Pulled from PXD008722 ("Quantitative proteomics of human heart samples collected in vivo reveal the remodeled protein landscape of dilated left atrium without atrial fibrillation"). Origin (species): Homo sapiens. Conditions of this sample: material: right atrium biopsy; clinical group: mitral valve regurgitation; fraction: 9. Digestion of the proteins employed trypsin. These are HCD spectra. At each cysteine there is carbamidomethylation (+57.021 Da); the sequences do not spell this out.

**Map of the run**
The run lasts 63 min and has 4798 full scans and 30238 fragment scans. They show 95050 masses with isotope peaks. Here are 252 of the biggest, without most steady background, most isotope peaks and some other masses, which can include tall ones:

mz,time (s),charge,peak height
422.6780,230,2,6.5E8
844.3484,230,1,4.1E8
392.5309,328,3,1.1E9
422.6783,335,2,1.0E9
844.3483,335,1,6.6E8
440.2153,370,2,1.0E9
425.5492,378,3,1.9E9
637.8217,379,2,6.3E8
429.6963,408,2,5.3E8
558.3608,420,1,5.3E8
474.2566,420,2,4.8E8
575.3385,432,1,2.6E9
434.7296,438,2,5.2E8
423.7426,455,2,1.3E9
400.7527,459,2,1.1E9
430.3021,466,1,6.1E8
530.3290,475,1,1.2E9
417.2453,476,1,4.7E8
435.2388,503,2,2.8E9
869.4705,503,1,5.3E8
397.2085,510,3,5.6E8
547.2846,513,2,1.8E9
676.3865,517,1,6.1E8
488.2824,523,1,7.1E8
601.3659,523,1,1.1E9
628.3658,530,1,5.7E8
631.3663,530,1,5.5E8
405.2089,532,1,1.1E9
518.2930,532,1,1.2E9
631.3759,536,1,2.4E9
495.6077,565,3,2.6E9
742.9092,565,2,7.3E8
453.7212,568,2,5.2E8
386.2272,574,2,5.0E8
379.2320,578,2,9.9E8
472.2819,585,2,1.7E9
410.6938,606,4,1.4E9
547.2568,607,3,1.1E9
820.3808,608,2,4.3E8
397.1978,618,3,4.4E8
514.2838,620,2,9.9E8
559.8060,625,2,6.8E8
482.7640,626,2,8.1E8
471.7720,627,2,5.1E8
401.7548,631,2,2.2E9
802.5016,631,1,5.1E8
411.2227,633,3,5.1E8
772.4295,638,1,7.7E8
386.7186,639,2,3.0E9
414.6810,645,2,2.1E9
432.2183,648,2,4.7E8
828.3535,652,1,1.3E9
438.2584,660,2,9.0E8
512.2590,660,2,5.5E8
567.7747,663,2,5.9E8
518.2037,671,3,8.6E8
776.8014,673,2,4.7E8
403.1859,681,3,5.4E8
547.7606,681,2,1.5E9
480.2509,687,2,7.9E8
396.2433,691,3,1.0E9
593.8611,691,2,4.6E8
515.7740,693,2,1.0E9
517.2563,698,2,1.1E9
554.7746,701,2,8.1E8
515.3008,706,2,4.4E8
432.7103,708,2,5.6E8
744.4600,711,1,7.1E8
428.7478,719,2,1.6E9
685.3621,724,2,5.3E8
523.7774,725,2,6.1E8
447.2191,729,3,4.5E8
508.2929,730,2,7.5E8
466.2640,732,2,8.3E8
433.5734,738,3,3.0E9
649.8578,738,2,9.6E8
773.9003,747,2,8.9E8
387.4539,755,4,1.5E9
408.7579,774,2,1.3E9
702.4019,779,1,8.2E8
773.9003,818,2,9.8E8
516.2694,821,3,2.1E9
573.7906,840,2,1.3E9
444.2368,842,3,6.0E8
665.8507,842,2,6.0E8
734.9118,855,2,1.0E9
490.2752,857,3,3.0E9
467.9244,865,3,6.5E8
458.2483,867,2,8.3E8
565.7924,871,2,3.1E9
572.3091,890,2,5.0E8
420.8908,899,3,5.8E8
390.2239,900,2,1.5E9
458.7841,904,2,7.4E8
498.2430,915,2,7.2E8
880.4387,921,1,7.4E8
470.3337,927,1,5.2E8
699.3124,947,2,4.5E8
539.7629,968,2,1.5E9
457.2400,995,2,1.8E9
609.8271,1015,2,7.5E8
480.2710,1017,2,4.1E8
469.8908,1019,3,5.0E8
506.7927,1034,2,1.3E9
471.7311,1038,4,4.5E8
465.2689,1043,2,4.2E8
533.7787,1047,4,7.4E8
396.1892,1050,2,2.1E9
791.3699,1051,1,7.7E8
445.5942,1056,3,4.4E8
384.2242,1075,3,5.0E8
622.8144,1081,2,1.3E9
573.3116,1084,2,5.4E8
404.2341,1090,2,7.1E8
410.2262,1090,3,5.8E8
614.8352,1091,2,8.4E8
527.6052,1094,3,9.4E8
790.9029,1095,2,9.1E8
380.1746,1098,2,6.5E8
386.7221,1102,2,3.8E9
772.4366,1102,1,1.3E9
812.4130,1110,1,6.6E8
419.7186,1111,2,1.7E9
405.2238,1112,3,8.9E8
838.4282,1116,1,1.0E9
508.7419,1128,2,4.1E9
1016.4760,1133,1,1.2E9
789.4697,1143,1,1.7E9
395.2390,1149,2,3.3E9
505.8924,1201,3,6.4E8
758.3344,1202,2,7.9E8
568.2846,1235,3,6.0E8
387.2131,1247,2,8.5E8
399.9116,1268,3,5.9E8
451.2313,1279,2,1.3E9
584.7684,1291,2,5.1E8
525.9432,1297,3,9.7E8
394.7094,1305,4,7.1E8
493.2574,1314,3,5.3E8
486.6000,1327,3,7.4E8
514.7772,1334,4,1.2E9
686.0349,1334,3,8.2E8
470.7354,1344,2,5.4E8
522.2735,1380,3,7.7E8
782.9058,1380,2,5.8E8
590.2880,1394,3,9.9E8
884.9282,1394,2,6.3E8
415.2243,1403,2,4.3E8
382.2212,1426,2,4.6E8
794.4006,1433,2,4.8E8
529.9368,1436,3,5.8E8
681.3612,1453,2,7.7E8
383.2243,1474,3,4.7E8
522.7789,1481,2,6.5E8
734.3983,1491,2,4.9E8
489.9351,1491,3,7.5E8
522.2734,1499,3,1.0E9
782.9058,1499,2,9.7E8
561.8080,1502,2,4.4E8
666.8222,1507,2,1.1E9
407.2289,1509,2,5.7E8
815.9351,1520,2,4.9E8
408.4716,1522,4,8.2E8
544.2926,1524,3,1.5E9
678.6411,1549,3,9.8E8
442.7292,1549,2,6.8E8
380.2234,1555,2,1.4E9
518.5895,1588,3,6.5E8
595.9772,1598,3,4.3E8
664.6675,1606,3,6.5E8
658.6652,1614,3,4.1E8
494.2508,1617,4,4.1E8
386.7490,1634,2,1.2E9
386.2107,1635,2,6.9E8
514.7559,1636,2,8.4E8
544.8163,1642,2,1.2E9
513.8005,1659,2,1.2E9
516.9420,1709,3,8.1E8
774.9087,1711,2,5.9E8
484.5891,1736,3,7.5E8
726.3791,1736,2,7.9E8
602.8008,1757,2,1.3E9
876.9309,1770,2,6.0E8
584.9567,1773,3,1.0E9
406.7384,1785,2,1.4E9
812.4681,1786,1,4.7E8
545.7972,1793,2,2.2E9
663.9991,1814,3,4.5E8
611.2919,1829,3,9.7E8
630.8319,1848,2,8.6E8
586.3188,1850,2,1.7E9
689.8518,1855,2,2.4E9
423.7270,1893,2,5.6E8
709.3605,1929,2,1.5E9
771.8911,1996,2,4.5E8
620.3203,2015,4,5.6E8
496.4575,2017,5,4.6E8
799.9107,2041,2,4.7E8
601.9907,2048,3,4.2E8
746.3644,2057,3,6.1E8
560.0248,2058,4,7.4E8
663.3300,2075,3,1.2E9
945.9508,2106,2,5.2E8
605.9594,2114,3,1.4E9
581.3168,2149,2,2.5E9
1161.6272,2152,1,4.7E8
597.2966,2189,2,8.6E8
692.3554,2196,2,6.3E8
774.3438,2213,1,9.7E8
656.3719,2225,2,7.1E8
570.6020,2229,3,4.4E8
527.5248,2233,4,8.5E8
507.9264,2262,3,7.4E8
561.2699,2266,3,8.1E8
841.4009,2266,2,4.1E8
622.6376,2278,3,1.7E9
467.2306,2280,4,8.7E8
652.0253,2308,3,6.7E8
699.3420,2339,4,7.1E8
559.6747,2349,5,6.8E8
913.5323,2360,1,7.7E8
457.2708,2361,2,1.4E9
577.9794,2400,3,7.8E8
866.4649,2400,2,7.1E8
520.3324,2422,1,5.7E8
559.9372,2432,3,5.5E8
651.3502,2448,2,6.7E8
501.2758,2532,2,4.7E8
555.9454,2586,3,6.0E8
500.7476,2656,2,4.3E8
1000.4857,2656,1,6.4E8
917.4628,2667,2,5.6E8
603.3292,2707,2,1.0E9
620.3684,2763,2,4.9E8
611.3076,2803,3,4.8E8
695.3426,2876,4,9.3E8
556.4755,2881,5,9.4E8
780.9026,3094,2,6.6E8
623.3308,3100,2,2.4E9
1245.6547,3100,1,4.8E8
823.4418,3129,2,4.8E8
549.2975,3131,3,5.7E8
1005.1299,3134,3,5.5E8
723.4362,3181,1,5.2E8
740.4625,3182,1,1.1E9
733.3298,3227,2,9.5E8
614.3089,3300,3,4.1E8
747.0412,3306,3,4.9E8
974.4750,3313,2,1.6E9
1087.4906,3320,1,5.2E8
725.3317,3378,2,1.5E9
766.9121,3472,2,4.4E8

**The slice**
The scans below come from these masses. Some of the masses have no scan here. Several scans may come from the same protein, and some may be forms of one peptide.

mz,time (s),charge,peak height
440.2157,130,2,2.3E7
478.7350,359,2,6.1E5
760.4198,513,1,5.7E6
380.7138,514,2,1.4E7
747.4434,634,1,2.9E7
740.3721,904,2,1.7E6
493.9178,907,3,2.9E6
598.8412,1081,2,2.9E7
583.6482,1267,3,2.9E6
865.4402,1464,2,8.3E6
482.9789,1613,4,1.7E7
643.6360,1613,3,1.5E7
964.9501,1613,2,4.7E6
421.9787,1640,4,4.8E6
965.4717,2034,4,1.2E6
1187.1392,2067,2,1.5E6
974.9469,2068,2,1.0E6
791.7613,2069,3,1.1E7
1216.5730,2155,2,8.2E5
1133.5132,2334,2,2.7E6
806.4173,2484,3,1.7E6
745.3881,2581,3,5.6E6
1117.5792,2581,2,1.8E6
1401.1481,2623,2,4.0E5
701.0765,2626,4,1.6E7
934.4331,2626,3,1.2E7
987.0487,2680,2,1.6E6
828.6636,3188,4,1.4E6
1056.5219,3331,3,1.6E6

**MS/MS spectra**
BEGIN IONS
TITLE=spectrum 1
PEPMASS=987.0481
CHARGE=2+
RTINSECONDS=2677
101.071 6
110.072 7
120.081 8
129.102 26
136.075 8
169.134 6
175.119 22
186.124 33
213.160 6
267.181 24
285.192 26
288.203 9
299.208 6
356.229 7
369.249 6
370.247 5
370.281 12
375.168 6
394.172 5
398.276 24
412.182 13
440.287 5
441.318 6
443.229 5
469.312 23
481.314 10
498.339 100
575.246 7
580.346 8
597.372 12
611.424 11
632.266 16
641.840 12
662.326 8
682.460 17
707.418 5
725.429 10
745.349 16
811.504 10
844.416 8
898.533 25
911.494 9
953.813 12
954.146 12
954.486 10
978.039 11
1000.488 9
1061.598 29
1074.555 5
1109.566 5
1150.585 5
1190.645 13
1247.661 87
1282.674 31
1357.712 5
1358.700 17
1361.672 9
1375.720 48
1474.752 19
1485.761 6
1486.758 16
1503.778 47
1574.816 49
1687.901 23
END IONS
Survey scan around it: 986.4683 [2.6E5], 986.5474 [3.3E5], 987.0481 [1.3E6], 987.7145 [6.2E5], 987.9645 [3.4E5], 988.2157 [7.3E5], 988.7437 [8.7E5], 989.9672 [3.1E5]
Peak annotations: 175.12 y1 +R, 288.20 y2 +L, 498.34 y4 +PI, 611.42 y5 +I, 682.46 y6 +A, 811.50 y7 +E, 898.53 y8 +S, 1061.60 y9 +Y, 1190.65 y10 +E, 1247.66 y11 +G, 1375.72 y12 +Q, 1503.78 y13 +Q, 1574.82 y14 +A, 1687.90 y15 +L, 186.12 b2 +GK, 285.19 b3 +V, 398.28 b4 +L, 469.31 b5 +A, 597.37 b6 +Q, 725.43 b7 +Q, 911.49 b9 +GE, 1074.56 b10 +Y, 1361.67 b13 +SEA, 1474.75 b14 +I, 481.31 y4-NH3, 1357.71 y12-H2O, 1358.70 y12-NH3, 1485.76 y13-H2O, 1486.76 y13-NH3, 267.18 b3-H2O, 580.35 b6-NH3, 707.42 b7-H2O, 370.28 a4, 441.32 a5, 978.04 parent-NH3++, 213.16 VL internal, 101.07 Imm-Q, 136.08 Imm-Y
Peptide: GKVLAQQGEYSEAIPILR with an M+1 precursor
Conf.: high, 99%
Runners-up: none in contention
Protein: Peptidyl-prolyl cis-trans isomerase FKBP8 (FKBP8, Q14318)

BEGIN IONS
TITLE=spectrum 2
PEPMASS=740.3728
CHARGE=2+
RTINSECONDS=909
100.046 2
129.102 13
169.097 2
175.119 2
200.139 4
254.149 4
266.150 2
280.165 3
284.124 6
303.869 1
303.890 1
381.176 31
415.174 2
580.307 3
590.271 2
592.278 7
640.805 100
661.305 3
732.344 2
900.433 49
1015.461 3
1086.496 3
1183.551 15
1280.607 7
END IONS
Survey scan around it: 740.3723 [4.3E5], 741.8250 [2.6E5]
Peak annotations: 175.12 y1 +R, 590.27 y5, 661.31 y6 +A, 732.34 y7 +A, 900.43 y9 +PA, 1015.46 y10 +D, 1086.50 y11 +A, 1183.55 y12 +P, 592.28 y12++, 1280.61 y13 +P, 640.81 y13++, 200.14 b2 +AK, 580.31 b6, 415.17 y3-NH3, 280.17 b3-NH3, 169.10 PA internal, 266.15 PPA internal, 284.12 PAD internal, 381.18 PPAD internal
Peptide: AKPPADPAAAASPCR
Conf.: high, 99%
Runners-up: none in contention
Protein: Egl nine homolog 1 (EGLN1, Q9GZT9)

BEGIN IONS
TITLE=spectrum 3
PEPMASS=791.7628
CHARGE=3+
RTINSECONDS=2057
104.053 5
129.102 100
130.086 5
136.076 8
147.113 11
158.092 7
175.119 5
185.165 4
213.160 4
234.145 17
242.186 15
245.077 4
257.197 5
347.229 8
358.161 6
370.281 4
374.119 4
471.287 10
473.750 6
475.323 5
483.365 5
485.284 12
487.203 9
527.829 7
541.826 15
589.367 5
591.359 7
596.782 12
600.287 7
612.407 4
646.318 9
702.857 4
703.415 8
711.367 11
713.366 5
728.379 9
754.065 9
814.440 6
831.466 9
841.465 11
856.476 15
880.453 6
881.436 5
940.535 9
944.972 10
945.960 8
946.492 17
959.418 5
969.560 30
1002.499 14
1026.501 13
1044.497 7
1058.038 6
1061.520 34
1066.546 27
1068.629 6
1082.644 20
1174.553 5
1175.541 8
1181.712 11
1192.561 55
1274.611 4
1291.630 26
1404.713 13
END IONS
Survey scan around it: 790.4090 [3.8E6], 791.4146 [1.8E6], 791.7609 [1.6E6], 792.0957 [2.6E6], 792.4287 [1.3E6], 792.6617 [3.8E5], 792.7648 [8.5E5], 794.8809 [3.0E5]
Peak annotations: 147.11 y1 +K, 946.49 y9, 473.75 y9++, 1061.52 y10 +D, 1192.56 y11 +M, 596.78 y11++, 1068.63 b10, 1181.71 b11 +I, 591.36 b11++, 129.10 y1-H2O, 130.09 y1-NH3, 1044.50 y10-NH3, 1174.55 y11-H2O, 1175.54 y11-NH3, 104.05 Imm-M
Peptide: AKQ[+0.9840]ILATVKNIMDSVNLAAEDK
Conf.: very low, 25%
Runners-up: AKQILATVKN[+0.9840]IMDSVNLAAEDK (very low, 25%)
Protein: Mitofusin-1 (MFN1, Q8IWA4), if the peptide is right

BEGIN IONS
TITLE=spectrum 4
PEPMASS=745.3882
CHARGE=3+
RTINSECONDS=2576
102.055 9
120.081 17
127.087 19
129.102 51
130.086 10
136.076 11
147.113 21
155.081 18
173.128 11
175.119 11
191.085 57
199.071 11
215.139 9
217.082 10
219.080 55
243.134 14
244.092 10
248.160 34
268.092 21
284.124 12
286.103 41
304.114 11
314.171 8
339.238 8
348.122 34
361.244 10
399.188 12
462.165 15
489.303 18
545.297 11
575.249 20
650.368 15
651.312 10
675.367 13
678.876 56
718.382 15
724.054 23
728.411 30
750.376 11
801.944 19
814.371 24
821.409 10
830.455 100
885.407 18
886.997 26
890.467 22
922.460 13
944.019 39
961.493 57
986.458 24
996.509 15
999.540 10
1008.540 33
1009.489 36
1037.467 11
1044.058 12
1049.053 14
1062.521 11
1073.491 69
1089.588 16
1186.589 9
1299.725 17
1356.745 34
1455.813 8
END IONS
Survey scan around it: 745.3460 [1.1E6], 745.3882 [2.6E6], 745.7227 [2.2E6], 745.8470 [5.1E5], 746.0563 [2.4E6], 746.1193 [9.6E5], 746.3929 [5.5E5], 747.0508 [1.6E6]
Peak annotations: 147.11 y1 +K, 248.16 y2 +T, 361.24 y3 +I, 489.30 y4 +Q, 675.37 y6 +AD, 961.49 y9 +SQA, 1089.59 y10 +K, 545.30 y10++, 1299.73 y12 +PL, 650.37 y12++, 1356.75 y13 +G, 678.88 y13++, 1455.81 y14 +V, 728.41 y14++, 801.94 y15++ +F, 830.46 y16++ +G, 887.00 y17++ +L, 944.02 y18++ +N, 1008.54 y19++ +E, 1044.06 y20++ +A, 219.08 b2 +M[+15.9949]A, 348.12 b3 +E, 462.17 b4 +N, 575.25 b5 +L, 129.10 y1-H2O, 130.09 y1-NH3, 999.54 y19-H2O++, 155.08 b2-CH4SO, 284.12 b3-CH4SO, 191.09 a2, 724.05 parent-CH4SO+++, 215.14 IT internal, 244.09 EN internal, 339.24 PLK internal, 102.06 Imm-E, 120.08 Imm-F
Peptide: M[+15.9949]AENLGFVGPLKSQAADQITK
Conf.: high, 99%
Runners-up: none in contention
Protein: Succinate--CoA ligase [GDP-forming] subunit beta, mitochondrial (SUCLG2, Q96I99)
Apparently also in the isolation window: DTSISTAYM[+15.9949]ELSR, 2+, precursor 745.34. Ions: 175.12 y1, 217.08 b2, 304.11 b3, 651.31 y5, 814.37 y6, 885.41 y7, 986.46 y8, 1073.49 y9

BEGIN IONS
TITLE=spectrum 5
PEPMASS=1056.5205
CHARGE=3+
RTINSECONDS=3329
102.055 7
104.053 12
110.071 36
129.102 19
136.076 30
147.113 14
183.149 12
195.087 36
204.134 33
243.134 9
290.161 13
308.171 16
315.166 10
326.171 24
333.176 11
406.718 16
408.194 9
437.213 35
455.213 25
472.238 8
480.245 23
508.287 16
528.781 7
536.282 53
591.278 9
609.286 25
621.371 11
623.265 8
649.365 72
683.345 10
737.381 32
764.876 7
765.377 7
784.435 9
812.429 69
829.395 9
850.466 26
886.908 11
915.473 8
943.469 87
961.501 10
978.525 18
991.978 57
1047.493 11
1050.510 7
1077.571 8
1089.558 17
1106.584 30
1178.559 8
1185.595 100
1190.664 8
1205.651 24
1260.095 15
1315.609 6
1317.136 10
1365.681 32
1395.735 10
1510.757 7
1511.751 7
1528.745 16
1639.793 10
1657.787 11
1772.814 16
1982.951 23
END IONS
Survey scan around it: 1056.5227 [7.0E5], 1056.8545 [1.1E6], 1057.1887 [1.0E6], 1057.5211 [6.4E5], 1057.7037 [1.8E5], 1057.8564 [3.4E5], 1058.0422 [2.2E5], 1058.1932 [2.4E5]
Peak annotations: 147.11 y1 +K, 204.13 y2 +G, 333.18 y3 +E, 480.25 y4 +F, 609.29 y5 +E, 737.38 y6 +K, 850.47 y7 +L, 978.53 y8 +Q, 1106.58 y9 +Q, 1205.65 y10 +V, 1365.68 y11 +C, 683.35 y11++, 1528.75 y12 +Y, 764.88 y12++, 1657.79 y13 +E, 829.40 y13++, 1772.81 y14 +D, 886.91 y14++, 1982.95 y16 +PI, 991.98 y16++, 1178.56 y19++ +MIE, 1260.10 y20++ +Y, 195.09 b2 +HG, 308.17 b3 +L, 437.21 b4 +E, 536.28 b5 +V, 649.37 b6 +I, 812.43 b7 +Y, 406.72 b7++, 943.47 b8 +M, 472.24 b8++, 528.78 b9++ +I, 1185.60 b10 +E, 1395.74 b12 +PI, 1510.76 b13 +D, 1639.79 b14 +E, 129.10 y1-H2O, 315.17 y3-H2O, 591.28 y5-H2O, 961.50 y8-NH3, 1089.56 y9-NH3, 1047.49 y17-H2O++, 290.16 b3-H2O, 508.29 a5, 621.37 a6, 784.44 a7, 915.47 a8, 1050.51 parent-H2O+++, 243.13 LE internal, 326.17 PID internal, 408.19 IYM internal, 455.21 EPID internal, 102.06 Imm-E, 104.05 Imm-M, 110.07 Imm-H, 136.08 Imm-Y, 765.38 y12++ iso1, 1511.75 b13 iso1
Peptide: HGLEVIYMIEPIDEYCVQQLKEFEGK
Conf.: high, 99%
Runners-up: none in contention
Protein: Heat shock protein HSP 90-alpha (HSP90AA1, P07900)

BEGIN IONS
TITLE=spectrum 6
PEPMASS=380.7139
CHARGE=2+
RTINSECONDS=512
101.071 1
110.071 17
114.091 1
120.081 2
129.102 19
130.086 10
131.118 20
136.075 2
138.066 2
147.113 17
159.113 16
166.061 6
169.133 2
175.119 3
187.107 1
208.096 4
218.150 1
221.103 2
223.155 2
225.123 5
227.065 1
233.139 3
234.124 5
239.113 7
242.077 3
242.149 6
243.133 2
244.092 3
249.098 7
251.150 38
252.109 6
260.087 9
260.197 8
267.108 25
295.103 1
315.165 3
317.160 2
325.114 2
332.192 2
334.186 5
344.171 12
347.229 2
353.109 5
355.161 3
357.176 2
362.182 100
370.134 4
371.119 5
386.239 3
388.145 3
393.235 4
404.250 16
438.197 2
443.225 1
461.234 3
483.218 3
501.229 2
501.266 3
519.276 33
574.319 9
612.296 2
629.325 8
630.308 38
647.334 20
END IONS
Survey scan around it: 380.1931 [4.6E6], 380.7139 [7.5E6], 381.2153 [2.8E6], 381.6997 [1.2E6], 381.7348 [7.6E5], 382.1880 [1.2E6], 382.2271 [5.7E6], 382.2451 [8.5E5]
Peak annotations: 147.11 y1 +K, 260.20 y2 +I, 347.23 y3 +S, 404.25 y4 +G, 519.28 y5 +D, 647.33 y6 +Q, 242.15 b2 +LQ, 357.18 b3 +D, 501.23 b5 +GS, 129.10 y1-H2O, 130.09 y1-NH3, 386.24 y4-H2O, 501.27 y5-H2O, 629.33 y6-H2O, 630.31 y6-NH3, 315.17 y6-H2O++, 225.12 b2-NH3, 483.22 b5-H2O, 242.08 DGS-H2O internal, 260.09 DGS internal, 388.15 QDGS internal, 101.07 Imm-Q
Peptide: LQDGSIK
Conf.: high, 99%
Runners-up: none in contention
Protein: Protein-L-isoaspartate(D-aspartate) O-methyltransferase (PCMT1, P22061)

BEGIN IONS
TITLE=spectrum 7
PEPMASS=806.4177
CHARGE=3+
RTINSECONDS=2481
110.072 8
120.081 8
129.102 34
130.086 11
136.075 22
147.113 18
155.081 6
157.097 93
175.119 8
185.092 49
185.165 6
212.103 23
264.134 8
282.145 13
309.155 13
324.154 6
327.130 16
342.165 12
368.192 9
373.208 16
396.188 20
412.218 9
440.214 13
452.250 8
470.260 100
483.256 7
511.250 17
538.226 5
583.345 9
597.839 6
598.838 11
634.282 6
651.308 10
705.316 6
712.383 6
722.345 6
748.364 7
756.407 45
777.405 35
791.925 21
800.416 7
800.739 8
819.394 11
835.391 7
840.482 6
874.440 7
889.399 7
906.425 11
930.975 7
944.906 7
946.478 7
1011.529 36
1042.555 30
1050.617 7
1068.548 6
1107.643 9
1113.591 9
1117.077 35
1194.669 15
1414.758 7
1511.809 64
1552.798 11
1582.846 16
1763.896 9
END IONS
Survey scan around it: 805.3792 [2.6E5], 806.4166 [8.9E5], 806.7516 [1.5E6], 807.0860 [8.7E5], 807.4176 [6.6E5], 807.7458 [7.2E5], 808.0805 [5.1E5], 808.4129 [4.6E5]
Peak annotations: 147.11 y1 +K, 373.21 y3 +PE, 470.26 y4 +P, 583.35 y5 +I, 712.38 y6 +E, 840.48 y7 +K, 1050.62 y9 +PL, 1107.64 y10 +G, 1194.67 y11 +S, 597.84 y11++, 1414.76 y13 +GY, 1511.81 y14 +P, 756.41 y14++, 1582.85 y15 +A, 791.93 y15++, 1011.53 y19++, 1068.55 y20++ +N, 1117.08 y21++ +P, 777.41 y22+++ +P, 185.09 b2 +SP, 282.15 b3 +P, 396.19 b4 +N, 835.39 b8, 906.43 b9 +A, 129.10 y1-H2O, 130.09 y1-NH3, 452.25 y4-H2O, 264.13 b3-H2O, 889.40 b9-NH3, 157.10 a2, 368.19 a4, 800.42 parent-H2O+++, 800.74 parent-NH3+++, 155.08 PG internal, 212.10 PN internal, 309.16 PPN internal, 324.15 PPE internal, 327.13 NPD internal, 440.21 PDNI internal, 511.25 PDNIA internal, 538.23 PNPDN internal, 651.31 PNPDNI internal, 136.08 Imm-Y
Peptide: SPPNPDNIAPGYSGPLKEIPPEK
Conf.: high, 99%
Runners-up: none in contention
Protein: Myozenin-2 (MYOZ2, Q9NPC6)

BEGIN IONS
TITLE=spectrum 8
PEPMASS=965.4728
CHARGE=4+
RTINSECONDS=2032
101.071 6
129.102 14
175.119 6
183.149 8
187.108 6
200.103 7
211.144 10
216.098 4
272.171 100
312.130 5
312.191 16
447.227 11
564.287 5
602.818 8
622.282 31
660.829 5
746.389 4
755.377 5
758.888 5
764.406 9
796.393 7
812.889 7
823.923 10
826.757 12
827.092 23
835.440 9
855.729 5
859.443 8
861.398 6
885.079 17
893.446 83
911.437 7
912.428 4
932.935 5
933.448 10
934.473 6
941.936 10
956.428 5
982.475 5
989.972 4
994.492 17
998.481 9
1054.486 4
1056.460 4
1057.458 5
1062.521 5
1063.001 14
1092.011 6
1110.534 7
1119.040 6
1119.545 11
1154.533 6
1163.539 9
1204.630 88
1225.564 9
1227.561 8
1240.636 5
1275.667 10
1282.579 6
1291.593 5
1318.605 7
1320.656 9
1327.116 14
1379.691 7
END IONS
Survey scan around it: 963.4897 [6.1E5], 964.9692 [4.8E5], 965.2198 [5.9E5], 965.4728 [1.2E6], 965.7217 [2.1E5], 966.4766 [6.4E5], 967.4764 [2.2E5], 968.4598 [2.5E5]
Peak annotations: 175.12 y1 +R, 272.17 y2 +P, 796.39 y7, 893.45 y8 +P, 447.23 y8++, 994.49 y9 +T, 1204.63 y11 +PL, 602.82 y11++, 1275.67 y12 +A, 200.10 b2 +AQ, 564.29 b5 +INH, 764.41 b7 +SI, 835.44 b8 +A, 982.48 b9 +M[+15.9949], 1110.53 b10 +Q, 1225.56 b11 +N[+0.9840], 1282.58 b12 +G, 755.38 b14++ +KV, 812.89 b15++ +D, 941.94 b18++ +GSN, 998.48 b19++ +L, 1063.00 b20++ +E, 1163.54 b23++ +GGS, 1227.56 b24++ +Q, 1291.59 b25++ +Q, 861.40 b25+++, 1327.12 b26++ +A, 885.08 b26+++, 746.39 b7-H2O, 932.94 b18-H2O++, 989.97 b19-NH3++, 1054.49 b20-NH3++, 1154.53 b23-H2O++, 1318.61 b26-NH3++, 183.15 PL-CO internal, 211.14 PL internal, 216.10 SQ internal, 312.19 PLT internal, 622.28 PPNTPD internal, 101.07 Imm-Q
Peptide: AQINHSIAM[+15.9949]QN[+0.9840]GKVDGSNLEGGSQQAPLTPPNTPDPR with an M+2 precursor
Conf.: fairly high, 90%
Runners-up: none in contention
Protein: Myozenin-2 (MYOZ2, Q9NPC6)

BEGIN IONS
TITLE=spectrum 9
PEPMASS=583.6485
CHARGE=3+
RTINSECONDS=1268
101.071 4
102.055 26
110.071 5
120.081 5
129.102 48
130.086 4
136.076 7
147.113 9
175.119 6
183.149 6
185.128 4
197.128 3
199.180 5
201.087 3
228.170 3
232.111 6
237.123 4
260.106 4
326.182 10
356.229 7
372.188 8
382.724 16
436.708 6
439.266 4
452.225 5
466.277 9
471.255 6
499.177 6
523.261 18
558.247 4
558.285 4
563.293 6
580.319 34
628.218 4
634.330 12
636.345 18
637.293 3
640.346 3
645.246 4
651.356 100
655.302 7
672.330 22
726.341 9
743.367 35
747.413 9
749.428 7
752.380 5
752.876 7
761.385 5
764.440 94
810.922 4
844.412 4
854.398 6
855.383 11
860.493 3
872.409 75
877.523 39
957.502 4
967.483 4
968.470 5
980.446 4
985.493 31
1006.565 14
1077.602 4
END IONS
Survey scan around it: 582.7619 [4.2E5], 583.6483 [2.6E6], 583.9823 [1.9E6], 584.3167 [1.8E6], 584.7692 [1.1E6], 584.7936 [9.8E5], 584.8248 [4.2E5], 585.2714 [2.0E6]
Peak annotations: 147.11 y1 +K, 466.28 y3 +YR, 580.32 y4 +N, 651.36 y5 +A, 326.18 y5++, 764.44 y6 +L, 382.72 y6++, 877.52 y7 +I, 439.27 y7++, 1006.57 y8 +E, 1077.60 y9 +A, 761.39 y13++, 810.92 y14++ +V, 228.17 b2 +KV, 356.23 b3 +Q, 471.26 b4 +D, 558.29 b5 +S, 672.33 b6 +N, 743.37 b7 +A, 372.19 b7++, 872.41 b8 +E, 436.71 b8++, 985.49 b9 +I, 129.10 y1-H2O, 130.09 y1-NH3, 563.29 y4-NH3, 634.33 y5-NH3, 747.41 y6-NH3, 860.49 y7-NH3, 752.38 y13-H2O++, 752.88 y13-NH3++, 655.30 b6-NH3, 726.34 b7-NH3, 854.40 b8-H2O, 855.38 b8-NH3, 967.48 b9-H2O, 968.47 b9-NH3, 844.41 a8, 957.50 a9, 185.13 LA internal, 201.09 AE internal, 101.07 Imm-Q, 102.06 Imm-E, 136.08 Imm-Y
Peptide: KVQDSNAEILANYRK
Conf.: high, 99%
Runners-up: none in contention
Protein: Uveal autoantigen with coiled-coil domains and ankyrin repeats (UACA, Q9BZF9)

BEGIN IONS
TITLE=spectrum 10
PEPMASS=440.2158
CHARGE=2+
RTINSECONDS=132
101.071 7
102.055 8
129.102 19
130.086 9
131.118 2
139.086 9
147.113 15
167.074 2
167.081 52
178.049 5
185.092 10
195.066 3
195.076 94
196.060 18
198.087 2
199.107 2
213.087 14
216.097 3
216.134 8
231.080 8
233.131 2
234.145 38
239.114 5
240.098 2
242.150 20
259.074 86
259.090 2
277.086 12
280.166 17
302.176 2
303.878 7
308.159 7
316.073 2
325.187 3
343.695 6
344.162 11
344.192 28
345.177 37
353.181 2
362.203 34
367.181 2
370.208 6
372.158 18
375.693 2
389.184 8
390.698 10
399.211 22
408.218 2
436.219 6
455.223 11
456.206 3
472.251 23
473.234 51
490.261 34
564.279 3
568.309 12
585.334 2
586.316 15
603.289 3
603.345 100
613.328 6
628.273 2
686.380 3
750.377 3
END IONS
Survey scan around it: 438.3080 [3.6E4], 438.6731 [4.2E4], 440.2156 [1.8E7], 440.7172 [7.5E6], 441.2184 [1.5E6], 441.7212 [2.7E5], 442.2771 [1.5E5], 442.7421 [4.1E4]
Peak annotations: 147.11 y1 +K, 234.15 y2 +S, 362.20 y3 +Q, 490.26 y4 +Q, 603.35 y5 +L, 302.18 y5++, 750.38 y6 +M[+15.9949], 375.69 y6++, 277.09 b2 +EM[+15.9949], 129.10 y1-H2O, 130.09 y1-NH3, 216.13 y2-H2O, 344.19 y3-H2O, 345.18 y3-NH3, 472.25 y4-H2O, 473.23 y4-NH3, 585.33 y5-H2O, 586.32 y5-NH3, 686.38 y6-CH4SO, 343.70 y6-CH4SO++, 367.18 y6-NH3++, 213.09 b2-CH4SO, 259.07 b2-H2O, 372.16 b3-H2O, 628.27 b5-H2O, 102.06 a1, 408.22 parent-CH4SO++, 198.09 QS-H2O internal, 216.10 QS internal, 242.15 LQ internal, 370.21 LQQ internal, 389.18 M[+15.9949]LQ internal, 101.07 Imm-Q
Peptide: EM[+15.9949]LQQSK
Conf.: high, 99%
Runners-up: none in contention
Protein: Heat shock protein HSP 90-alpha (HSP90AA1, P07900) (or a close relative)

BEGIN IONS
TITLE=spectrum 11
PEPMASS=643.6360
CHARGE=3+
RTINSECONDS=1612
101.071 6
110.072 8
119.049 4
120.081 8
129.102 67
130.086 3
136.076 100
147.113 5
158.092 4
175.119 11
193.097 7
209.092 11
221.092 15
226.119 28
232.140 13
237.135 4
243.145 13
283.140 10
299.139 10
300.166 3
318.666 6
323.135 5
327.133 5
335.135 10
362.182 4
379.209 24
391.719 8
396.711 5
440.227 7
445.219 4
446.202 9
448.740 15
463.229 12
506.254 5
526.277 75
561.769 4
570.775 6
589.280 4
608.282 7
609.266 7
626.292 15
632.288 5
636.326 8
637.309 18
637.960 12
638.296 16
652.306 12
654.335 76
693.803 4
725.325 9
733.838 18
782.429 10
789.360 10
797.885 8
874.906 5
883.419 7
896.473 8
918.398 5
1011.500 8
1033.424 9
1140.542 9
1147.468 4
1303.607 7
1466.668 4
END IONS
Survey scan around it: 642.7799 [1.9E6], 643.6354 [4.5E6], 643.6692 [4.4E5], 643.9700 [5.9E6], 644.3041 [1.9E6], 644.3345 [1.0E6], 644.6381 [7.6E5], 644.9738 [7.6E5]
Peak annotations: 175.12 y1 +R, 232.14 y2 +G, 379.21 y3 +F, 526.28 y4 +F, 654.34 y5 +Q, 782.43 y6 +K, 391.72 y6++, 896.47 y7 +N, 448.74 y7++, 1011.50 y8 +D, 506.25 y8++, 1140.54 y9 +E, 570.78 y9++, 1303.61 y10 +Y, 652.31 y10++, 1466.67 y11 +Y, 733.84 y11++, 797.89 y12++ +K, 883.42 y14++ +GN, 589.28 y14+++, 221.09 b2 +YG, 335.14 b3 +N, 463.23 b4 +K, 626.29 b5 +Y, 789.36 b6 +Y, 918.40 b7 +E, 1033.42 b8 +D, 1147.47 b9 +N, 158.09 y1-NH3, 362.18 y3-NH3, 637.31 y5-NH3, 440.23 y7-NH3++, 561.77 y9-H2O++, 725.33 y11-NH3++, 874.91 y14-NH3++, 445.22 b4-H2O, 446.20 b4-NH3, 608.28 b5-H2O, 609.27 b5-NH3, 693.80 b11-NH3++, 193.10 a2, 637.96 parent-NH3+++, 243.15 NK internal, 299.14 YY-CO internal, 300.17 GNK internal, 327.13 YY internal, 101.07 Imm-Q, 120.08 Imm-F, 136.08 Imm-Y, 638.30 parent-NH3+++ iso1
Peptide: YGNKYYEDNKQFFGR
Conf.: high, 99%
Runners-up: none in contention
Protein: NADH dehydrogenase [ubiquinone] 1 alpha subcomplex subunit 12 (NDUFA12, Q9UI09)

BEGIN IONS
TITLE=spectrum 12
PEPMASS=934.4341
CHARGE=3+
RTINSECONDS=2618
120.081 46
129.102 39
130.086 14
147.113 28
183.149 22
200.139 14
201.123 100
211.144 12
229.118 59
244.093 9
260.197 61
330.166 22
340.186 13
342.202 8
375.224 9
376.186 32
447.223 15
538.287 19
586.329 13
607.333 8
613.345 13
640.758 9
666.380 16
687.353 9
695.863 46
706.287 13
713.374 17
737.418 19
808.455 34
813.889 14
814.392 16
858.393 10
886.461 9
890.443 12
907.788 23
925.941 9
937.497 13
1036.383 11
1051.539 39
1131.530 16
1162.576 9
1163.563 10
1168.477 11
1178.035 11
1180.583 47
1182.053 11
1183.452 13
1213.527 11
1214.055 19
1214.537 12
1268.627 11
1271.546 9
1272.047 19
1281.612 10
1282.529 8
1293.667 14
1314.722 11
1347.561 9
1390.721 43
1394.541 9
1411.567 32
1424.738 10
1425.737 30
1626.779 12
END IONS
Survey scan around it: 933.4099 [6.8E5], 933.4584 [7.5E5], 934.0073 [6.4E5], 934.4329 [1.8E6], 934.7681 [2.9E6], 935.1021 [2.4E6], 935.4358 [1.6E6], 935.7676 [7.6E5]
Peak annotations: 147.11 y1 +K, 260.20 y2 +L, 375.22 y3 +D, 538.29 y4 +Y, 666.38 y5 +K, 737.42 y6 +A, 808.46 y7 +A, 937.50 y8 +E, 1051.54 y9 +N, 1180.58 y10 +E, 1293.67 y11 +I, 1390.72 y12 +P, 695.86 y12++, 1178.04 y20++, 858.39 y22+++ +FA, 229.12 b2 +DI, 376.19 b3 +F, 447.22 b4 +A, 1168.48 b10, 1282.53 b11 +N, 1411.57 b12 +E, 706.29 b12++, 1271.55 b22++, 129.10 y1-H2O, 130.09 y1-NH3, 1162.58 y10-H2O, 1163.56 y10-NH3, 687.35 y12-NH3++, 1347.56 b12-CH4SO, 1394.54 b12-NH3, 201.12 a2, 183.15 PI-CO internal, 200.14 AK internal, 211.14 PI internal, 244.09 EN internal, 340.19 EPI internal, 120.08 Imm-F, 1272.05 b22++ iso1
Peptide: DIFAM[+15.9949]DDKSENEPIENEAAKYDLK
Conf.: high, 99%
Runners-up: none in contention
Protein: Succinate--CoA ligase [GDP-forming] subunit beta, mitochondrial (SUCLG2, Q96I99)

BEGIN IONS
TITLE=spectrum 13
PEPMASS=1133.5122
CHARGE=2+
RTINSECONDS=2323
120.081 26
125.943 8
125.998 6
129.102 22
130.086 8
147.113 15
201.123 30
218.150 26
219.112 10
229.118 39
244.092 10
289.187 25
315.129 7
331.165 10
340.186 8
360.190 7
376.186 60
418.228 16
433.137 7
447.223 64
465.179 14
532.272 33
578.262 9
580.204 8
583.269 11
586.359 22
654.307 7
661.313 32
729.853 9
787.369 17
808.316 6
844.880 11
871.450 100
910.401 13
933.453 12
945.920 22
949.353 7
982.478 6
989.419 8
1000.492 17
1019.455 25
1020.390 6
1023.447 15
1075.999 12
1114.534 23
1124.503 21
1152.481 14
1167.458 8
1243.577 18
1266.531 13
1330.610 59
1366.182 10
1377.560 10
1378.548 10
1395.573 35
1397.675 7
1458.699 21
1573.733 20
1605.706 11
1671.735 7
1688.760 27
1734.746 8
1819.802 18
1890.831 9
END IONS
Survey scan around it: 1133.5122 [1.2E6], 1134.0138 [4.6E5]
Compared with scan 12, this peptide measures about 535.27 Da lighter. Shared peaks include scan 12's b2, b3, b4 and y1. Shifted by that mass, divided by the ion's charge: that scan's y20++ to 910.40 (y16++ here).
Peak annotations: 147.11 y1 +K, 218.15 y2 +A, 289.19 y3 +A, 418.23 y4 +E, 532.27 y5 +N, 661.31 y6 +E, 871.45 y8 +PI, 1000.49 y9 +E, 1114.53 y10 +N, 1243.58 y11 +E, 1330.61 y12 +S, 1458.70 y13 +K, 729.85 y13++, 1573.73 y14 +D, 787.37 y14++, 1688.76 y15 +D, 844.88 y15++, 1819.80 y16 +M, 910.40 y16++, 1890.83 y17 +A, 945.92 y17++, 1019.46 y18++ +F, 1076.00 y19++ +I, 229.12 b2 +DI, 376.19 b3 +F, 447.22 b4 +A, 578.26 b5 +M, 808.32 b7 +DD, 1023.45 b9 +KS, 1152.48 b10 +E, 1266.53 b11 +N, 1395.57 b12 +E, 1605.71 b14 +PI, 1734.75 b15 +E, 989.42 b17++ +NE, 129.10 y1-H2O, 130.09 y1-NH3, 982.48 y9-H2O, 1671.74 y15-NH3, 1377.56 b12-H2O, 1378.55 b12-NH3, 201.12 a2, 1124.50 parent-H2O++, 219.11 FA internal, 244.09 EN internal, 315.13 NEA internal, 340.19 EPI internal, 433.14 AMDD internal, 465.18 FAMD internal, 583.27 PIENE internal, 654.31 PIENEA internal, 120.08 Imm-F
Peptide: DIFAMDDKSENEPIENEAAK
Conf.: high, 99%
Runners-up: none in contention
Protein: Succinate--CoA ligase [GDP-forming] subunit beta, mitochondrial (SUCLG2, Q96I99)

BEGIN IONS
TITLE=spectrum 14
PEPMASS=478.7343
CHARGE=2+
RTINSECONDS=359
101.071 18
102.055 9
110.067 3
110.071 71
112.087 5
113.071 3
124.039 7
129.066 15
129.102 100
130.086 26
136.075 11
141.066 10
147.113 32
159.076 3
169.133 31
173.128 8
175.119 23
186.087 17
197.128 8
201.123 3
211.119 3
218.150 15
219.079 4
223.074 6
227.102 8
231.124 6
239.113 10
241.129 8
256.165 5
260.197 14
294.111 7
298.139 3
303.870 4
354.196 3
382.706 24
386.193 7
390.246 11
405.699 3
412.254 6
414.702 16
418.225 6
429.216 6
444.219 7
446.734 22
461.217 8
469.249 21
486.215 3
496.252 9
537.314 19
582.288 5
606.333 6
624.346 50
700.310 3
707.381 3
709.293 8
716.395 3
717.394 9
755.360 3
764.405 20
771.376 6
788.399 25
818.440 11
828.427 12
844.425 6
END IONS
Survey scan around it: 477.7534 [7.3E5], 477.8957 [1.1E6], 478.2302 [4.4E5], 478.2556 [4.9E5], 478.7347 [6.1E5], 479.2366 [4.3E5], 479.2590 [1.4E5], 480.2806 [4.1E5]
Peak annotations: 147.11 y1 +K, 390.25 y3 +SR, 537.31 y4 +F, 624.35 y5 +S, 771.38 y6 +M[+15.9949], 386.19 y6++, 414.70 y7++ +G, 129.07 b2 +GA, 186.09 b3 +G, 129.10 y1-H2O, 130.09 y1-NH3, 606.33 y5-H2O, 707.38 y6-CH4SO, 354.20 y6-CH4SO++, 764.41 y7-CH4SO, 382.71 y7-CH4SO++, 405.70 y7-H2O++, 101.07 a2, 446.73 parent-CH4SO++, 112.09 Imm-R-NH3
Peptide: GAGM[+15.9949]SFSRK
Conf.: fairly high, 90%
Runners-up: none in contention
Protein: E3 ubiquitin-protein ligase RNF123 (RNF123, Q5XPI4)

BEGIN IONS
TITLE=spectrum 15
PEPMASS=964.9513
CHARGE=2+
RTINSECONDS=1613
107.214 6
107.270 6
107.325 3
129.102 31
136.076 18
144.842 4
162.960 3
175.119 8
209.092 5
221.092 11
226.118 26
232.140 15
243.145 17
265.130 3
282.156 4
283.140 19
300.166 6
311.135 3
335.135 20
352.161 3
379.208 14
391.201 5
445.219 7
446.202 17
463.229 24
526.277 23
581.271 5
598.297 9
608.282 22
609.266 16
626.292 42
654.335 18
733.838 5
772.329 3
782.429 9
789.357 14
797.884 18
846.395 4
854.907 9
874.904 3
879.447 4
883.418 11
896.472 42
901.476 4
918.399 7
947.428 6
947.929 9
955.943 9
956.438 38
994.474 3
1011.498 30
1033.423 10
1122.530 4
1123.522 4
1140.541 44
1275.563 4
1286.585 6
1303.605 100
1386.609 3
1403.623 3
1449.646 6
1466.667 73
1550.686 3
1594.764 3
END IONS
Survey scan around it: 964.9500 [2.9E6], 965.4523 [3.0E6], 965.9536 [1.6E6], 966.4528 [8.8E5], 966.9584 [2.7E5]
Same neutral mass as scan 11, in a different charge state and at about the same time. The peaks in common include scan 11's y7, y8, y9, y10, y11, y11++, y12++ and y14++.
Peak annotations: 175.12 y1 +R, 232.14 y2 +G, 379.21 y3 +F, 526.28 y4 +F, 654.34 y5 +Q, 782.43 y6 +K, 896.47 y7 +N, 1011.50 y8 +D, 1140.54 y9 +E, 1303.61 y10 +Y, 1466.67 y11 +Y, 733.84 y11++, 1594.76 y12 +K, 797.88 y12++, 854.91 y13++ +N, 883.42 y14++ +G, 221.09 b2 +YG, 335.14 b3 +N, 463.23 b4 +K, 626.29 b5 +Y, 789.36 b6 +Y, 918.40 b7 +E, 1033.42 b8 +D, 1275.56 b10 +NK, 1403.62 b11 +Q, 1550.69 b12 +F, 879.45 y7-NH3, 994.47 y8-NH3, 1122.53 y9-H2O, 1123.52 y9-NH3, 1286.59 y10-NH3, 1449.65 y11-NH3, 846.40 y13-NH3++, 874.90 y14-NH3++, 445.22 b4-H2O, 446.20 b4-NH3, 608.28 b5-H2O, 609.27 b5-NH3, 772.33 b6-NH3, 598.30 a5, 955.94 parent-H2O++, 956.44 parent-NH3++, 243.15 NK internal, 300.17 GNK internal, 136.08 Imm-Y
Peptide: YGNKYYEDNKQFFGR
Conf.: high, 99%
Runners-up: none in contention
Protein: NADH dehydrogenase [ubiquinone] 1 alpha subcomplex subunit 12 (NDUFA12, Q9UI09)

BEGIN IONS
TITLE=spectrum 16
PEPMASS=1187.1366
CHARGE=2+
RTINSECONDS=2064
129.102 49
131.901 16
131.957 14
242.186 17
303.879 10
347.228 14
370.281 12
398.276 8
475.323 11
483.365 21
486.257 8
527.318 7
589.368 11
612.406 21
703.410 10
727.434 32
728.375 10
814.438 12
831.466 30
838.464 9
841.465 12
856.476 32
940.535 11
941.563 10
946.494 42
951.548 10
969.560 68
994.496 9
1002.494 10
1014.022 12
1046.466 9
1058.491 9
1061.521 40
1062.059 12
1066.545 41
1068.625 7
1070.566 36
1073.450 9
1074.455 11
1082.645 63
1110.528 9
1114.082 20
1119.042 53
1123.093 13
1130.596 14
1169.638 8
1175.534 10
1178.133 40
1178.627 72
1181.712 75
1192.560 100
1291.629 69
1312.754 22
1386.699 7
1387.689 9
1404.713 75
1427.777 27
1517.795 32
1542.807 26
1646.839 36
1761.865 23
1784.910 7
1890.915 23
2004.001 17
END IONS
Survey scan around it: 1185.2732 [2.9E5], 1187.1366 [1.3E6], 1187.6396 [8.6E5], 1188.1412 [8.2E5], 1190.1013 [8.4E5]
Peak annotations: 946.49 y9, 1061.52 y10 +D, 1192.56 y11 +M, 1646.84 y15, 727.43 b7, 1068.63 b10 +VKN, 1181.71 b11 +I, 1312.75 b12 +M, 1427.78 b13 +D, 1114.08 b21++, 129.10 y1-H2O, 1175.53 y11-NH3, 1178.13 parent-H2O++, 1178.63 parent-NH3++
Peptide: AKQ[+0.9840]ILATVKNIMDSVNLAAEDK
Conf.: very low, 25%
Runners-up: none in contention
Protein: Mitofusin-1 (MFN1, Q8IWA4), if the peptide is right

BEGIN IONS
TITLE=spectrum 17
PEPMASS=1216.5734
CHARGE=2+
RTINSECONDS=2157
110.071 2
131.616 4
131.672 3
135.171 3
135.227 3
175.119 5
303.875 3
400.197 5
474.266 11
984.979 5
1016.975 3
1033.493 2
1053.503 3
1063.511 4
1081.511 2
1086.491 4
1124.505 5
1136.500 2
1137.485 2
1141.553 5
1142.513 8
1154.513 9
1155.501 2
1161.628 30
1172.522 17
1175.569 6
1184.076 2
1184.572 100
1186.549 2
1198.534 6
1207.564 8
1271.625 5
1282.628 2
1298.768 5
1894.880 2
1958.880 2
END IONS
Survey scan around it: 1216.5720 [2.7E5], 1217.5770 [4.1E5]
Peak annotations: 175.12 y1 +R, 474.27 y4 +GLE, 1016.98 y17++, 400.20 b3 +YVH, 1282.63 b11, 1958.88 b16, 984.98 y17-CH4SO++, 1894.88 b16-CH4SO, 1184.57 parent-CH4SO++, 1207.56 parent-H2O++, 110.07 Imm-H
Peptide: YVHPLTEEAIEEM[+15.9949]ERDGLER
Conf.: low, 60%
Runners-up: none in contention
Protein: Ferrochelatase, mitochondrial (FECH, P22830), if the peptide is right

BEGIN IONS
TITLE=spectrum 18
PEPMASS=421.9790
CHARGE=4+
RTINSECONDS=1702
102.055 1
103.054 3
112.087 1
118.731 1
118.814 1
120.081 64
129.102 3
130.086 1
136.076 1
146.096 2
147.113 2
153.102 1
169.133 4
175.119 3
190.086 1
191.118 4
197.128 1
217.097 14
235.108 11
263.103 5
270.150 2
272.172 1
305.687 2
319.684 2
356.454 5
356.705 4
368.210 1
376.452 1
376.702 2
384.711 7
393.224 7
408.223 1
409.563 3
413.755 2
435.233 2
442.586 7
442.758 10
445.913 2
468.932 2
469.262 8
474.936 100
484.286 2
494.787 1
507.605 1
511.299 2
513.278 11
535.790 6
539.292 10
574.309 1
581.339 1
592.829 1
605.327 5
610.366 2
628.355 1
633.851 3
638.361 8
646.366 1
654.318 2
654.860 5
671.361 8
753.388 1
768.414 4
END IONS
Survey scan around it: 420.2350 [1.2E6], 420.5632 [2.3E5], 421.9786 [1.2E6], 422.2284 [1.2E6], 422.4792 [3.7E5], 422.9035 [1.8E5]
Peak annotations: 175.12 y1 +R, 272.17 y2 +P, 435.23 y3 +Y, 393.22 y6++ +PPR, 442.76 y7++ +V, 535.79 y9++ +GE, 409.56 y10+++ +R, 442.59 y11+++ +V, 474.94 y12+++ +P, 356.45 y12++++, 513.28 y13+++ +D, 263.10 b2 +FD, 574.31 y4-NH3, 671.36 y5-NH3, 768.41 y6-NH3, 384.71 y6-NH3++, 605.33 y10-NH3++, 654.86 y11-NH3++, 235.11 a2, 169.13 PV-CO internal, 197.13 PV internal, 539.29 PVRGE internal, 638.36 PVRGEV internal, 102.06 Imm-E, 112.09 Imm-R-NH3, 120.08 Imm-F, 136.08 Imm-Y, 356.71 y12++++ iso1
Peptide: FDPVRGEVPPRYPR
Conf.: high, 99%
Runners-up: none in contention
Protein: Hemopexin (HPX, P02790)

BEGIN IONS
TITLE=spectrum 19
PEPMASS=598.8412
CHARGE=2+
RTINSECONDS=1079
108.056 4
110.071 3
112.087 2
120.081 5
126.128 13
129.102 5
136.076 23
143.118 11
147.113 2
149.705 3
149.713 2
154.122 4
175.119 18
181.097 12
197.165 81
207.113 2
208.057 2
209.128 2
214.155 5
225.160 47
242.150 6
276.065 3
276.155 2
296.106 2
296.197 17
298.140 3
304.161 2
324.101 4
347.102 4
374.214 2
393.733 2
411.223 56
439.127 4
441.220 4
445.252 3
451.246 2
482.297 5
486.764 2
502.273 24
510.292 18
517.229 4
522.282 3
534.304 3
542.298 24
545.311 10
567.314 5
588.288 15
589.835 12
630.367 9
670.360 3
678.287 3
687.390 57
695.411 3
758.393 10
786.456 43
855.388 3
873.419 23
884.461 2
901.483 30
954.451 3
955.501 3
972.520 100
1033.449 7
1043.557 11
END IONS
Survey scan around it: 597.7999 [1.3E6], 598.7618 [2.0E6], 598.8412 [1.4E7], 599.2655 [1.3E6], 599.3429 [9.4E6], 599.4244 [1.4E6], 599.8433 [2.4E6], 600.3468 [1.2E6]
Peak annotations: 175.12 y1 +R, 545.31 y4 +KNQ, 786.46 y6 +QL, 393.73 y6++, 411.22 b4, 207.11 b2-H2O, 296.20 a3, 589.84 parent-H2O++, 112.09 Imm-R-NH3
Peptide: [-17.0265]-QLVSQLKNQR
Conf.: medium, 70%
Runners-up: none in contention
Protein: KN motif and ankyrin repeat domain-containing protein 1 (KANK1, Q14678), if the peptide is right

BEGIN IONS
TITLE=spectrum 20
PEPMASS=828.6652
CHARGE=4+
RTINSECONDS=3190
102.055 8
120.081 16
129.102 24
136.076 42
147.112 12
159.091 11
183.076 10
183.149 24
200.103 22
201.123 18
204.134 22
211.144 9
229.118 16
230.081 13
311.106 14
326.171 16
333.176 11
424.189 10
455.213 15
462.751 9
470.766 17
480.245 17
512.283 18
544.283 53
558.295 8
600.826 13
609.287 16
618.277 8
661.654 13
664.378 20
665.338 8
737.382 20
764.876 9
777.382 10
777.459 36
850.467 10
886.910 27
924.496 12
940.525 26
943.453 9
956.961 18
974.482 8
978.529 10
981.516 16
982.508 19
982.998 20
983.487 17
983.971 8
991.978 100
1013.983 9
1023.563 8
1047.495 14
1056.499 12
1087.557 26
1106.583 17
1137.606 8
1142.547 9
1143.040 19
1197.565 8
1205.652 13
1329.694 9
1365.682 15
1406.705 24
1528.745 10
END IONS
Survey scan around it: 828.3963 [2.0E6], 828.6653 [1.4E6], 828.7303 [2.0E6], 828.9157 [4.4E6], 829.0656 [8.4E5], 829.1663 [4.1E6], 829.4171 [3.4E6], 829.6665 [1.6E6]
Relative to scan 5, this peptide measures about 144.09 Da heavier. Shared peaks include scan 5's y8, y9, y10, y11, y12, y12++, y14++ and y16++. Moved by the same mass, divided by the ion's charge: scan 5's b8 to 1087.56 (b9 here), b8++ to 544.28 (b9++ here), b9++ to 600.83 (b10++ here), b10 to 1329.69 (b11 here).
Peak annotations: 147.11 y1 +K, 204.13 y2 +G, 333.18 y3 +E, 480.25 y4 +F, 609.29 y5 +E, 737.38 y6 +K, 850.47 y7 +L, 978.53 y8 +Q, 1106.58 y9 +Q, 1205.65 y10 +V, 1365.68 y11 +C, 1528.75 y12 +Y, 764.88 y12++, 886.91 y14++ +DE, 943.45 y15++ +I, 991.98 y16++ +P, 661.65 y16+++, 1056.50 y17++ +E, 664.38 b6, 777.46 b7 +I, 940.53 b8 +Y, 470.77 b8++, 1087.56 b9 +M[+15.9949], 544.28 b9++, 600.83 b10++ +I, 1329.69 b11 +E, 129.10 y1-H2O, 1047.50 y17-H2O++, 1023.56 b9-CH4SO, 183.15 PI-CO internal, 201.12 EV-CO internal, 211.14 PI internal, 229.12 EV internal, 311.11 YM[+15.9949] internal, 326.17 PID internal, 424.19 IYM[+15.9949] internal, 455.21 EPID internal, 618.28 PIDEY internal, 102.06 Imm-E, 120.08 Imm-F, 136.08 Imm-Y
Peptide: KHGLEVIYM[+15.9949]IEPIDEYCVQQLKEFEGK
Conf.: high, 99%
Runners-up: none in contention
Protein: Heat shock protein HSP 90-alpha (HSP90AA1, P07900)

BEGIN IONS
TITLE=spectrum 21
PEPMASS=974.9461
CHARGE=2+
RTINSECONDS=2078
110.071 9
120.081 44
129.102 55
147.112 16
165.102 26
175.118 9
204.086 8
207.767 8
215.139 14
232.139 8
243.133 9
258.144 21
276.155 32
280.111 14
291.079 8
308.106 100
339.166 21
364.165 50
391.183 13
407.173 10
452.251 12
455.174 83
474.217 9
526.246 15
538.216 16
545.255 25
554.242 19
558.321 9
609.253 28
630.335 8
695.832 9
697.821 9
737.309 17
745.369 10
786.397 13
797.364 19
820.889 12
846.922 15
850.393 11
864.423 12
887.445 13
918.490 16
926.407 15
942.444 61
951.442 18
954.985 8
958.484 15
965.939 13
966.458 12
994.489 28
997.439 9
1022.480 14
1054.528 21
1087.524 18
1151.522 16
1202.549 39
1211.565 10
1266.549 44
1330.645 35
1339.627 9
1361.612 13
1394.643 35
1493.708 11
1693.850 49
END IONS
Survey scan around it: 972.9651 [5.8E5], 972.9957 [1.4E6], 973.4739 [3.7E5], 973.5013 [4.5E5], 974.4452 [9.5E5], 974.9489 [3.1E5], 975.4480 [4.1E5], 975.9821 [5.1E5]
Peak annotations: 147.11 y1 +K, 276.16 y2 +E, 391.18 y3 +D, 538.22 y4 +M[+15.9949], 609.25 y5 +A, 737.31 y6 +Q, 850.39 y7 +L, 951.44 y8 +T, 1022.48 y9 +A, 1151.52 y10 +E, 1266.55 y11 +D, 1394.64 y12 +K, 697.82 y12++, 1493.71 y13 +V, 820.89 y14++ +F, 308.11 b2 +FC, 455.17 b3 +F, 554.24 b4 +V, 797.36 b6 +KD, 926.41 b7 +E, 997.44 b8 +A, 1211.57 b10 +TL, 1339.63 b11 +Q, 129.10 y1-H2O, 258.14 y2-H2O, 474.22 y4-CH4SO, 545.26 y5-CH4SO, 786.40 y7-CH4SO, 887.45 y8-CH4SO, 958.48 y9-CH4SO, 1087.52 y10-CH4SO, 1202.55 y11-CH4SO, 1330.65 y12-CH4SO, 280.11 a2, 526.25 a4, 942.44 parent-CH4SO++, 215.14 TL internal, 407.17 CFV internal, 120.08 Imm-F
Peptide: FCFVKDEATLQAM[+15.9949]DEK with an M+1 precursor
Conf.: high, 99%
Runners-up: none in contention
Protein: Kynurenine--oxoglutarate transaminase 1 (KYAT1, Q16773)

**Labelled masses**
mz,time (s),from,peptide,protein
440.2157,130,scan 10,EM[+15.9949]LQQSK,HSP90AA1 (or a close relative)
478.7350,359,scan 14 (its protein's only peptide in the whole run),GAGM[+15.9949]SFSRK,RNF123 (rests on one peptide)
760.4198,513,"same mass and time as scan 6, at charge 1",LQDGSIK,PCMT1
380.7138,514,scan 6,LQDGSIK,PCMT1
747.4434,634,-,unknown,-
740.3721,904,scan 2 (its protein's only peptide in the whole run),AKPPADPAAAASPCR,EGLN1 (rests on one peptide)
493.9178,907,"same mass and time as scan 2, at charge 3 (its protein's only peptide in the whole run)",AKPPADPAAAASPCR,EGLN1 (rests on one peptide)
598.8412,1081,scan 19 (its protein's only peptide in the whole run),[-17.0265]-QLVSQLKNQR (uncertain),"KANK1, if the peptide is right (rests on one peptide)"
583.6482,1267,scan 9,KVQDSNAEILANYRK,UACA
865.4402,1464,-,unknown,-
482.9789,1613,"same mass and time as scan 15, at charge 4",YGNKYYEDNKQFFGR,NDUFA12
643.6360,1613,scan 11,YGNKYYEDNKQFFGR,NDUFA12
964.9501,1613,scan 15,YGNKYYEDNKQFFGR,NDUFA12
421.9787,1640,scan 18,FDPVRGEVPPRYPR,HPX
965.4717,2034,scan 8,AQINHSIAM[+15.9949]QN[+0.9840]GKVDGSNLEGGSQQAPLTPPNTPDPR with an M+2 precursor,MYOZ2
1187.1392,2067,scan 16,AKQ[+0.9840]ILATVKNIMDSVNLAAEDK (only a guess),"MFN1, if the peptide is right"
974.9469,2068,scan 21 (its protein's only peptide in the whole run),FCFVKDEATLQAM[+15.9949]DEK with an M+1 precursor,KYAT1 (rests on one peptide)
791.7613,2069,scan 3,AKQ[+0.9840]ILATVKNIMDSVNLAAEDK (only a guess),"MFN1, if the peptide is right"
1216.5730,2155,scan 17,YVHPLTEEAIEEM[+15.9949]ERDGLER (uncertain),"FECH, if the peptide is right"
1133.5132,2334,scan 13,DIFAMDDKSENEPIENEAAK,SUCLG2
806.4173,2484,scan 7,SPPNPDNIAPGYSGPLKEIPPEK,MYOZ2
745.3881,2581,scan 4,M[+15.9949]AENLGFVGPLKSQAADQITK,SUCLG2
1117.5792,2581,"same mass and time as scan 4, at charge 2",M[+15.9949]AENLGFVGPLKSQAADQITK,SUCLG2
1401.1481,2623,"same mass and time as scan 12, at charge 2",DIFAM[+15.9949]DDKSENEPIENEAAKYDLK,SUCLG2
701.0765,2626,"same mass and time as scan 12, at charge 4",DIFAM[+15.9949]DDKSENEPIENEAAKYDLK,SUCLG2
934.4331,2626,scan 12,DIFAM[+15.9949]DDKSENEPIENEAAKYDLK,SUCLG2
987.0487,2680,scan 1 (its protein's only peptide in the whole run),GKVLAQQGEYSEAIPILR with an M+1 precursor,FKBP8 (rests on one peptide)
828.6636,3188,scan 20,KHGLEVIYM[+15.9949]IEPIDEYCVQQLKEFEGK,HSP90AA1
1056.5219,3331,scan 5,HGLEVIYMIEPIDEYCVQQLKEFEGK,HSP90AA1

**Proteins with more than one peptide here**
- Scans 4, 12 and 13: 3 peptides of Succinate--CoA ligase [GDP-forming] subunit beta, mitochondrial (SUCLG2, Q96I99). These scans cover residues 207-227 and 272-295 of its 432 residues.
- Scans 5, 10 and 20: 3 peptides of Heat shock protein HSP 90-alpha (HSP90AA1, P07900). These scans cover residues 401-407 and 513-539 of its 732 residues. 1 of the peptides could also come from a close relative.
- Scans 7 and 8: 2 peptides of Myozenin-2 (MYOZ2, Q9NPC6). These scans cover residues 79-138 of its 264 residues.